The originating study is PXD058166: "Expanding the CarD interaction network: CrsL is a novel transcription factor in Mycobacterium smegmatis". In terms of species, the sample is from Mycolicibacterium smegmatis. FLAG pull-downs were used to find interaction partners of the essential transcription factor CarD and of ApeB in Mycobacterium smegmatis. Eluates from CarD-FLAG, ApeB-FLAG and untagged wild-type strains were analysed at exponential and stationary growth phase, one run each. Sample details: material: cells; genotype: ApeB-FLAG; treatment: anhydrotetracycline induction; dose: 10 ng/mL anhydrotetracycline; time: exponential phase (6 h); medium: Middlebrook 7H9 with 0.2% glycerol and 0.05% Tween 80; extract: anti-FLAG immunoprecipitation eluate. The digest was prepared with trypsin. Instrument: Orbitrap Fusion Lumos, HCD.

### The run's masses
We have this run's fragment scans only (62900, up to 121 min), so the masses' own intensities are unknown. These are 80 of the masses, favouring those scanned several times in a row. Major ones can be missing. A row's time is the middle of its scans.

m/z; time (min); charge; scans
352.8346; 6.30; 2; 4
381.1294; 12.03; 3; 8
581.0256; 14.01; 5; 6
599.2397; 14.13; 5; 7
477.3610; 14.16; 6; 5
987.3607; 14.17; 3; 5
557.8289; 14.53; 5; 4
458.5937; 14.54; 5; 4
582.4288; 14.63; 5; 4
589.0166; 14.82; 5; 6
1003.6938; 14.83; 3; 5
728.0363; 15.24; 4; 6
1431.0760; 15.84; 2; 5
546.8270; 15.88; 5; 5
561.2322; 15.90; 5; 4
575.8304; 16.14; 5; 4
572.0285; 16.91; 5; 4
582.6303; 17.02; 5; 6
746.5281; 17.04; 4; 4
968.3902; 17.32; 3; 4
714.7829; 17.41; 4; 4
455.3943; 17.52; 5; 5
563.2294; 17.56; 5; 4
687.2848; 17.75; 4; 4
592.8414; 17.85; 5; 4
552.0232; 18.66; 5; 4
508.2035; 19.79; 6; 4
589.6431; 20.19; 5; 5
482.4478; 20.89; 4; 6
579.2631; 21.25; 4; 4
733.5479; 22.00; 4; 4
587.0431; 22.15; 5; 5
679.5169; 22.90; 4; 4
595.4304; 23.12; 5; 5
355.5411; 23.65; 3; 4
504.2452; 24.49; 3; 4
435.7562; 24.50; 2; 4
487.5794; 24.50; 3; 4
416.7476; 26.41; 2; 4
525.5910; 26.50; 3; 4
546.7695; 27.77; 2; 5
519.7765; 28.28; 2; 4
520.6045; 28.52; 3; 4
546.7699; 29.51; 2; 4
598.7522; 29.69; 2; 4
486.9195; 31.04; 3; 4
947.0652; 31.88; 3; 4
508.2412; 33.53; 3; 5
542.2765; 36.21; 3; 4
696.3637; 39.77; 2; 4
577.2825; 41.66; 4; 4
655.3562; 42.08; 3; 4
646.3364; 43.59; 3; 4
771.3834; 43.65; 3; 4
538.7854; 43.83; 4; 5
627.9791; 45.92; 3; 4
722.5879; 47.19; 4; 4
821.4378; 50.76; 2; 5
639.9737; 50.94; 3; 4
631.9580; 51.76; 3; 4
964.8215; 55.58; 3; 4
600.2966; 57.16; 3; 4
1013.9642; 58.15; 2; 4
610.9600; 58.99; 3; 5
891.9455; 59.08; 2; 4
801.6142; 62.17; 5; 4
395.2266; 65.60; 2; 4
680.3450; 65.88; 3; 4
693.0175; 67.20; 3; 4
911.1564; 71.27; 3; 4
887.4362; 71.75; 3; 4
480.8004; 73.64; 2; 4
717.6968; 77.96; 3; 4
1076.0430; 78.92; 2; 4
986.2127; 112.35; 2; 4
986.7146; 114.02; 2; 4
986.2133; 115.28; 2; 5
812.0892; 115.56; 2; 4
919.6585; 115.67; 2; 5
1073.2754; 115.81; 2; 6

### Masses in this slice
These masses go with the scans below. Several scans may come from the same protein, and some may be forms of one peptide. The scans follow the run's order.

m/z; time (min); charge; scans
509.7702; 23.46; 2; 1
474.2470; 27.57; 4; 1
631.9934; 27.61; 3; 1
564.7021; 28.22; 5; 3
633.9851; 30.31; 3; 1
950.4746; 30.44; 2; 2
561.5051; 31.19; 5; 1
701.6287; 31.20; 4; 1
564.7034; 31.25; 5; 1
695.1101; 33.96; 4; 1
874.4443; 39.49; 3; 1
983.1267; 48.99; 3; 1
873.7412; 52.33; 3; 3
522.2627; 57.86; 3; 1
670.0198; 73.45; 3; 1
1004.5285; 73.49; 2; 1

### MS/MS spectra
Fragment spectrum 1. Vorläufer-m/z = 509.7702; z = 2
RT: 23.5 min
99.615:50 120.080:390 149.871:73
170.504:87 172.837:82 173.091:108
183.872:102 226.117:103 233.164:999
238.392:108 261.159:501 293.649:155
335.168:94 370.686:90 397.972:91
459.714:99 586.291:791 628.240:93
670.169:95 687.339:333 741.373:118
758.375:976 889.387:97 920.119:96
Identified fragments:
m/z 120.080: imm(F)
m/z 173.091: int(AT)
m/z 226.117: int(PQ)
m/z 233.164: a2
m/z 261.159: b2
m/z 293.649: y5^2
m/z 335.168: y6-H2O^2
m/z 370.686: y7-H2O^2
m/z 586.291: y5
m/z 687.339: y6
m/z 758.375: y7
Plausible peptides:
  LFATPQEGR | 0.90

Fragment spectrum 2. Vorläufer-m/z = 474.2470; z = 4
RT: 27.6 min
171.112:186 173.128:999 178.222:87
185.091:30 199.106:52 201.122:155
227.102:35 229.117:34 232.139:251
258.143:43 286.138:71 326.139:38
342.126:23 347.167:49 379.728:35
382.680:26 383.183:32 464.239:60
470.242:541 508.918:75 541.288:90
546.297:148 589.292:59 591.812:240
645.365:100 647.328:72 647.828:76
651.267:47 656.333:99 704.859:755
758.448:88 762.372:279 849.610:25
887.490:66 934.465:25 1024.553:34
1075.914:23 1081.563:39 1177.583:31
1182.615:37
Identified fragments:
m/z 171.112: int(LG)
m/z 173.128: a2
m/z 199.106: int(PE-CO)
m/z 201.122: b2
m/z 227.102: int(PE)
m/z 229.117: int(ID)
m/z 232.139: y2
m/z 258.143: b3
m/z 286.138: int(GID)
m/z 342.126: int(DPE)
m/z 347.167: y3
m/z 379.728: y7^2
m/z 470.242: y13^3
m/z 541.288: y10^2
m/z 546.297: y5
m/z 591.812: y11^2
m/z 645.365: y6
m/z 647.328: y12-H2O^2
m/z 647.828: y12-H2O^2+i
m/z 651.267: int(PETGHE)
m/z 656.333: y12^2
m/z 704.859: y13^2
m/z 758.448: y7
m/z 762.372: y14^2
m/z 887.490: y8
m/z 1024.553: y9
m/z 1081.563: y10
m/z 1182.615: y11
Plausible peptides:
  SLGIDPETGHEIVAKDGR | 0.99

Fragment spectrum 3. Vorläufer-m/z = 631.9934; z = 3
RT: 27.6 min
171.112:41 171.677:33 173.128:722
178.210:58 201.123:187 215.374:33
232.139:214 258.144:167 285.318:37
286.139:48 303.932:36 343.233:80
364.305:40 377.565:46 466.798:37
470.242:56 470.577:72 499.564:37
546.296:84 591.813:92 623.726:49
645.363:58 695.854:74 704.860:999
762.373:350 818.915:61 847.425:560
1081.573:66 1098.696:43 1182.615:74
The same neutral mass as scan 2, in a different charge state and at about the same time. Recurring here: that scan's y2, y5, y6, y10, y11, y11^2, y13^2 and y14^2.
Identified fragments:
m/z 171.112: int(LG)
m/z 173.128: a2
m/z 201.123: b2
m/z 232.139: y2
m/z 258.144: b3
m/z 286.139: int(GID)
m/z 546.296: y5
m/z 591.813: y11^2
m/z 645.363: y6
m/z 695.854: y13-H2O^2
m/z 704.860: y13^2
m/z 762.373: y14^2
m/z 818.915: y15^2
m/z 847.425: y16^2
m/z 1081.573: y10
m/z 1182.615: y11
Plausible peptides:
  SLGIDPETGHEIVAKDGR | 0.99

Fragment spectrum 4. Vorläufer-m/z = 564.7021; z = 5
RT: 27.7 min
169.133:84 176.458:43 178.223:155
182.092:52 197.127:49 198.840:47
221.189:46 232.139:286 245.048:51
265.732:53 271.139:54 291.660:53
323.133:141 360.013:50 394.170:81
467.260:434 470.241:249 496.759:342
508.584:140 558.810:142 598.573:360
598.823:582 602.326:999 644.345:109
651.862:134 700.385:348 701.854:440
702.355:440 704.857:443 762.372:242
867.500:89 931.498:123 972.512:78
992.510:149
Identified fragments:
m/z 169.133: int(PV-CO)
m/z 182.092: b2-H2O
m/z 197.127: int(PV)
m/z 232.139: y2
m/z 271.139: b3
m/z 467.260: y13^3
m/z 558.810: y10^2
m/z 602.326: y11^2
m/z 644.345: b13-H2O^2
m/z 651.862: y12^2
m/z 700.385: y13^2
m/z 701.854: b14-H2O^2
m/z 702.355: b14-H2O^2+i
m/z 867.500: y8-CH4SO
m/z 931.498: y8
Plausible peptides:
  QAASAPPLRELGNDPVSGKPM[Oxidation]VIKDGR | 0.90

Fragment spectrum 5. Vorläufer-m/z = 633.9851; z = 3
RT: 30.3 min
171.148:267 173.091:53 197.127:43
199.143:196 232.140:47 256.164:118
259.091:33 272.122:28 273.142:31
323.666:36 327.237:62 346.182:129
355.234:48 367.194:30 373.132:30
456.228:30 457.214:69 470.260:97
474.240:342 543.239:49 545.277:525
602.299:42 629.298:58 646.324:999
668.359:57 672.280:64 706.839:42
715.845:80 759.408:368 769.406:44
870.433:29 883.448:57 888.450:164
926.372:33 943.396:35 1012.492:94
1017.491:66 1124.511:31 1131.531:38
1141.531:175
Identified fragments:
m/z 171.148: a2
m/z 173.091: int(TA)
m/z 199.143: b2
m/z 232.140: y2
m/z 256.164: b3
m/z 259.091: int(EE)
m/z 272.122: int(GVD)
m/z 273.142: y5^2
m/z 323.666: y6^2
m/z 327.237: a4
m/z 346.182: y3
m/z 355.234: b4
m/z 373.132: int(NEE)
m/z 456.228: y4-H2O
m/z 457.214: y4-NH3
m/z 470.260: b5
m/z 474.240: y4
m/z 543.239: int(PTTNE)
m/z 545.277: y5
m/z 629.298: y6-NH3
m/z 646.324: y6
m/z 668.359: b7
m/z 672.280: int(PTTNEE)
m/z 706.839: y13-H2O^2
m/z 715.845: y13^2
m/z 759.408: y7
m/z 769.406: b8
m/z 870.433: y8-H2O
m/z 883.448: b9
m/z 888.450: y8
m/z 1012.492: b10
m/z 1017.491: y9
m/z 1124.511: b11-NH3
m/z 1131.531: y10
m/z 1141.531: b11
Plausible peptides:
  VVGVDPTTNEEITAQNGR | 0.99

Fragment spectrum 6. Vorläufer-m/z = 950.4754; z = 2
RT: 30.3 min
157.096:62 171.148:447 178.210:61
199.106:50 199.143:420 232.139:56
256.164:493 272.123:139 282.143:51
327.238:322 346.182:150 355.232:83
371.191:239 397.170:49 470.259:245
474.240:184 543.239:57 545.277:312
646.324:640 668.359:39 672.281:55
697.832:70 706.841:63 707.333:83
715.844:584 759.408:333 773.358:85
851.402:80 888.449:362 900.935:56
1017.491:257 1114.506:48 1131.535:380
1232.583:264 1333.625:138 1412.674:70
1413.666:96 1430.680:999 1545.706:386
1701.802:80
The same neutral mass as scan 5, at another charge and at about the same time. Shared peaks include scan 5's y4, y5, y6, y7, y8, y9, y10 and y13^2.
Identified fragments:
m/z 157.096: int(VG)
m/z 171.148: a2
m/z 199.106: int(PT)
m/z 199.143: b2
m/z 232.139: y2
m/z 256.164: b3
m/z 272.123: int(GVD)
m/z 327.238: a4
m/z 346.182: y3
m/z 355.232: b4
m/z 371.191: int(VGVD)
m/z 470.259: b5
m/z 474.240: y4
m/z 543.239: int(PTTNE)
m/z 545.277: y5
m/z 646.324: y6
m/z 668.359: b7
m/z 672.281: int(PTTNEE)
m/z 706.841: y13-H2O^2
m/z 707.333: y13-NH3^2
m/z 715.844: y13^2
m/z 759.408: y7
m/z 773.358: y14^2
m/z 851.402: y16^2
m/z 888.449: y8
m/z 900.935: y17^2
m/z 1017.491: y9
m/z 1114.506: y10-NH3
m/z 1131.535: y10
m/z 1232.583: y11
m/z 1333.625: y12
m/z 1412.674: y13-H2O
m/z 1413.666: y13-NH3
m/z 1430.680: y13
m/z 1545.706: y14
m/z 1701.802: y16
Plausible peptides:
  VVGVDPTTNEEITAQNGR | 0.99

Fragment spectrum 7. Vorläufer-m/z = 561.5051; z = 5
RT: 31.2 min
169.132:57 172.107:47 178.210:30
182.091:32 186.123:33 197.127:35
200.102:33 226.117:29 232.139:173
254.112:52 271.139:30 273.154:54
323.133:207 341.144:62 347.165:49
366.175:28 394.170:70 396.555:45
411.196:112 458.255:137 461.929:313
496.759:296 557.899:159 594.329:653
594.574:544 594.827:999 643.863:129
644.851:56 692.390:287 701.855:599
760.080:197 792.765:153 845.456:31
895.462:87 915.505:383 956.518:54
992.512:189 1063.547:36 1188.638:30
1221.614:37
Compared with scan 4, the neutral mass is about 15.99 Da lighter. Shared peaks include that scan's b3 and y2. Moved by the same mass, divided by the ion's charge: that scan's y8 to 915.505, y11^2 to 594.329, y12^2 to 643.863, y13^2 to 692.390, y13^3 to 461.929.
Identified fragments:
m/z 169.132: int(PV-CO)
m/z 172.107: a2
m/z 182.091: b2-H2O
m/z 186.123: int(GK)
m/z 197.127: int(PV)
m/z 200.102: b2
m/z 232.139: y2
m/z 254.112: b3-NH3
m/z 271.139: b3
m/z 273.154: int(SGK)
m/z 341.144: b4-NH3
m/z 347.165: y3
m/z 396.555: y11^3
m/z 411.196: b5-H2O
m/z 458.255: y8^2
m/z 461.929: y13^3
m/z 557.899: precursor-H2O^5
m/z 594.329: y11^2
m/z 643.863: y12^2
m/z 692.390: y13^2
m/z 701.855: b14-H2O^2
m/z 760.080: y21^3
m/z 915.505: y8
Plausible peptides:
  QAASAPPLRELGNDPVSGKPMVIKDGR | 0.90

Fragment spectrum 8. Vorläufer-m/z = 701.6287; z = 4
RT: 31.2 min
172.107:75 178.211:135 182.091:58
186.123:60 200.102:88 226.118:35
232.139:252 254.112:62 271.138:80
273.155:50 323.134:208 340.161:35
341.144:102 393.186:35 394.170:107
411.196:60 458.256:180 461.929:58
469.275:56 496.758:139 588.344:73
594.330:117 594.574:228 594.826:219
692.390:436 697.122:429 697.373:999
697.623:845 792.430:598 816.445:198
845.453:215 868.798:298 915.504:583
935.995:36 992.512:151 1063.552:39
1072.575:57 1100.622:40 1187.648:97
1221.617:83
Same neutral mass as scan 7, at another charge and at about the same time. Recurring here: that scan's b2, b3, y2, y8, y8^2, y11^2, y13^2 and y13^3.
Identified fragments:
m/z 172.107: a2
m/z 182.091: b2-H2O
m/z 186.123: int(GK)
m/z 200.102: b2
m/z 232.139: y2
m/z 254.112: b3-NH3
m/z 271.138: b3
m/z 273.155: int(SGK)
m/z 340.161: b4-H2O
m/z 341.144: b4-NH3
m/z 411.196: b5-H2O
m/z 458.256: y8^2
m/z 461.929: y13^3
m/z 469.275: int(PVSGK)
m/z 588.344: y5
m/z 594.330: y11^2
m/z 692.390: y13^2
m/z 697.122: precursor-H2O^4
m/z 697.373: precursor-NH3^4
m/z 697.623: precursor-NH3^4+i
m/z 792.430: y22^3
m/z 868.798: y25^3
m/z 915.504: y8
m/z 935.995: b19-H2O^2
m/z 1100.622: y10
m/z 1187.648: y11
Plausible peptides:
  QAASAPPLRELGNDPVSGKPMVIKDGR | 0.90

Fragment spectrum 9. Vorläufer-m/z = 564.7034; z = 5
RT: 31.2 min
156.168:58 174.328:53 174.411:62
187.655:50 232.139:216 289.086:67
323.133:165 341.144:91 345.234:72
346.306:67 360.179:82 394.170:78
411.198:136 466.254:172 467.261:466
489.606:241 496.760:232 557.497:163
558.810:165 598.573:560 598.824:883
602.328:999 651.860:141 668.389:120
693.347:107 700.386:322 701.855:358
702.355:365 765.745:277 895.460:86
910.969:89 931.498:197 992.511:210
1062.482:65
The same precursor as scan 4, but 4 min later. The peaks in common include scan 4's y2, y8, y10^2, y11^2, y12^2, y13^2 and y13^3.
Identified fragments:
m/z 232.139: y2
m/z 341.144: b4-NH3
m/z 411.198: b5-H2O
m/z 466.254: y8^2
m/z 467.261: y13^3
m/z 558.810: y10^2
m/z 602.328: y11^2
m/z 651.860: y12^2
m/z 668.389: y13-CH4SO^2
m/z 700.386: y13^2
m/z 701.855: b14-H2O^2
m/z 702.355: b14-H2O^2+i
m/z 931.498: y8
Plausible peptides:
  QAASAPPLRELGNDPVSGKPM[Oxidation]VIKDGR | 0.60
  other | 0.40

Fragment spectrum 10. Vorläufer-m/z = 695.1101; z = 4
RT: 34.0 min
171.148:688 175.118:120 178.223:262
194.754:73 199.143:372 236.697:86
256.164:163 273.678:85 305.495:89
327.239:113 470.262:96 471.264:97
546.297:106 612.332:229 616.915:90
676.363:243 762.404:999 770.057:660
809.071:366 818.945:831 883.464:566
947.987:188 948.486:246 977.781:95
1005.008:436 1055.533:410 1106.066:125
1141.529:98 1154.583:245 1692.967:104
Relative to scan 6, the neutral mass is about 877.48 Da heavier. The peaks in common include that scan's b2, b3 and b5. Moved by the same mass, divided by the ion's charge: scan 6's y13^2 to 1154.583 (y20^2 here).
Identified fragments:
m/z 171.148: a2
m/z 175.118: y1
m/z 199.143: b2
m/z 256.164: b3
m/z 470.262: b5
m/z 546.297: y14^3
m/z 612.332: y10^2
m/z 676.363: y11^2
m/z 762.404: y13^2
m/z 770.057: y20^3
m/z 818.945: y14^2
m/z 947.987: y16^2
m/z 948.486: y16^2+i
m/z 1005.008: y17^2
m/z 1055.533: y18^2
m/z 1141.529: b11
m/z 1154.583: y20^2
Plausible peptides:
  VVGVDPTTNEEITAQNGRYGPYLKR | 0.99

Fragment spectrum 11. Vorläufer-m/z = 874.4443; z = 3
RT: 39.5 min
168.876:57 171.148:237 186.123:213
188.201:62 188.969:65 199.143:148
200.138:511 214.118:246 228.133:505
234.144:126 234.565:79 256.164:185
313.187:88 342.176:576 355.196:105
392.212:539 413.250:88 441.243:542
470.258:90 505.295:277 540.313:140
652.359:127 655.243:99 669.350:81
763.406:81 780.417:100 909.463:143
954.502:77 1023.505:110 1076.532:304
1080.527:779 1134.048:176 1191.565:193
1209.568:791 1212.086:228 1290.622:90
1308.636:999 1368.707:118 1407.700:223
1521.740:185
Compared with scan 10, this peptide measures about 156.10 Da lighter. The peaks in common include that scan's b2, b3 and b5. Shifted by that mass, divided by the ion's charge: scan 10's y20^2 to 1076.532 (y19^2 here).
Identified fragments:
m/z 171.148: a2
m/z 199.143: b2
m/z 256.164: b3
m/z 470.258: b5
m/z 1076.532: y19^2
m/z 1134.048: y20^2
m/z 1212.086: y22^2
Plausible peptides:
  VVGVDPTTNEEITAQNGRYGPYLK | 0.60
  other | 0.40

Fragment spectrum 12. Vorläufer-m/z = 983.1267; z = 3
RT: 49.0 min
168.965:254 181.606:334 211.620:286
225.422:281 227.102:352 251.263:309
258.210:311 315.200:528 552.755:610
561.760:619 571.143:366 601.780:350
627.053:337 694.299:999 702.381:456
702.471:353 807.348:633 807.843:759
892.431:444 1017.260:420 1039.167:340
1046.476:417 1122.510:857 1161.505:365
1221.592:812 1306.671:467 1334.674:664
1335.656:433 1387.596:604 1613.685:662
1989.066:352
Identified fragments:
m/z 227.102: int(PE)
m/z 315.200: y3
m/z 552.755: b10-H2O^2
m/z 561.760: b10^2
m/z 694.299: y15^2
m/z 702.381: y8
m/z 807.348: y17^2
m/z 807.843: y17^2+i
m/z 892.431: b8
m/z 1046.476: y12
m/z 1122.510: b10
m/z 1161.505: y13
m/z 1221.592: b11
m/z 1306.671: a12
m/z 1334.674: b12
m/z 1387.596: y15
m/z 1613.685: y17
Plausible peptides:
  DGRFGPYVTEVLPEPEDGGDDGTAGTPAK | 0.90

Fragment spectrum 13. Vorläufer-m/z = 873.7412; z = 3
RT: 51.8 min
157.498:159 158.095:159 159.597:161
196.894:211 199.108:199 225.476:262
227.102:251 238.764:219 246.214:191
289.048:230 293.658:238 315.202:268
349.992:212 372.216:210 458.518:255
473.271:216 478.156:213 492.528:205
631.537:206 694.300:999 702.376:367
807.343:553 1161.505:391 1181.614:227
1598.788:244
Against scan 12, this peptide measures about 328.16 Da lighter. The peaks in common include that scan's y3, y8, y13, y15^2 and y17^2.
Identified fragments:
m/z 199.108: int(TP)
m/z 227.102: int(PE)
m/z 315.202: y3
m/z 473.271: y5
m/z 694.300: y15^2
m/z 702.376: y8
m/z 807.343: y17^2
m/z 1161.505: y13
Plausible peptides:
  FGPYVTEVLPEPEDGGDDGTAGTPAK | 0.60
  other | 0.40

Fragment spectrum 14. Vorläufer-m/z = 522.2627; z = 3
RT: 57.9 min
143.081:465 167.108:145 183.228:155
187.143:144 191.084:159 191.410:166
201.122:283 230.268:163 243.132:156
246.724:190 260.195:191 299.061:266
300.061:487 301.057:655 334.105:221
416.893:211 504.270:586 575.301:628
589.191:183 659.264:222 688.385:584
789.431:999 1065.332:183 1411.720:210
Identified fragments:
m/z 191.084: a2
m/z 260.195: y2
m/z 334.105: b3
m/z 575.301: y5
m/z 659.264: b6-H2O
m/z 688.385: y6
m/z 789.431: y7
Plausible peptides:
  SMDLETVTLEDALK | 0.90

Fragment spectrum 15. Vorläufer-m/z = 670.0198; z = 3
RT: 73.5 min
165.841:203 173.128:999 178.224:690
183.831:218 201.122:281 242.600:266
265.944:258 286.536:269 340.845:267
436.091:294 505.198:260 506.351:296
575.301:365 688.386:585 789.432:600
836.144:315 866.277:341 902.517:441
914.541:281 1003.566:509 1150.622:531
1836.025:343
Identified fragments:
m/z 173.128: a2
m/z 201.122: b2
m/z 575.301: y5
m/z 688.386: y6
m/z 789.432: y7
m/z 902.517: y8
m/z 1003.566: y9
m/z 1150.622: y10
Plausible peptides:
  SLATEDQIFTITLDEALK | 0.90

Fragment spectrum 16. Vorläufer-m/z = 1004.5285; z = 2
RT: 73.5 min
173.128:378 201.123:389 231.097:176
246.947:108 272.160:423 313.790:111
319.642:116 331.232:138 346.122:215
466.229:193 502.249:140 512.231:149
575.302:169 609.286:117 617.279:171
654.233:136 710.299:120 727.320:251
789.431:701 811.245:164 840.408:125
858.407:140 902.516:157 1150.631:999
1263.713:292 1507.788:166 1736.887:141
The same neutral mass as scan 15, in a different charge state and at about the same time. Shared peaks include that scan's b2, y5, y7, y8 and y10.
Identified fragments:
m/z 173.128: a2
m/z 201.123: b2
m/z 231.097: int(TE)
m/z 272.160: b3
m/z 331.232: y3
m/z 346.122: int(TED)
m/z 502.249: b5
m/z 575.302: y5
m/z 617.279: b6
m/z 727.320: b7-H2O
m/z 789.431: y7
m/z 840.408: b8-H2O
m/z 902.516: y8
m/z 1150.631: y10
m/z 1263.713: y11
m/z 1736.887: y15
Plausible peptides:
  SLATEDQIFTITLDEALK | 0.99

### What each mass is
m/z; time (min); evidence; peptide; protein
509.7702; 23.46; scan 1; LFATPQEGR; topA
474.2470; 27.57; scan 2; SLGIDPETGHEIVAKDGR; topA
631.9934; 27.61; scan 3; SLGIDPETGHEIVAKDGR; topA
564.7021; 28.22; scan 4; QAASAPPLRELGNDPVSGKPM[Oxidation]VIKDGR; topA
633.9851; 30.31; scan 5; VVGVDPTTNEEITAQNGR; topA
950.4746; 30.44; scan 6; VVGVDPTTNEEITAQNGR; topA
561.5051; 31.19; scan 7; QAASAPPLRELGNDPVSGKPMVIKDGR; topA
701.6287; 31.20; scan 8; QAASAPPLRELGNDPVSGKPMVIKDGR; topA
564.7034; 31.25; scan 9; QAASAPPLRELGNDPVSGKPM[Oxidation]VIKDGR (uncertain); topA, if the peptide is right
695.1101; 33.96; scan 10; VVGVDPTTNEEITAQNGRYGPYLKR; topA
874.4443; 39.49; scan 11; VVGVDPTTNEEITAQNGRYGPYLK (uncertain); topA, if the peptide is right
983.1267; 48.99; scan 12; DGRFGPYVTEVLPEPEDGGDDGTAGTPAK; topA
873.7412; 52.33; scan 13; FGPYVTEVLPEPEDGGDDGTAGTPAK (uncertain); topA, if the peptide is right
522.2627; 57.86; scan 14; SMDLETVTLEDALK; topA
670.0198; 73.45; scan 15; SLATEDQIFTITLDEALK; topA
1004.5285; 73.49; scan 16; SLATEDQIFTITLDEALK; topA

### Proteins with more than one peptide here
- Scans 1, 2, 3, 4, 5, 6, 7, 8, 10, 12, 14, 15 and 16: 8 peptides of DNA topoisomerase 1 (topA, A0R5D9). These scans cover residues 698-750, 768-781, 788-812, 818-835 and 846-872 of its 936 residues. Scans 9, 11 and 13 may belong here too.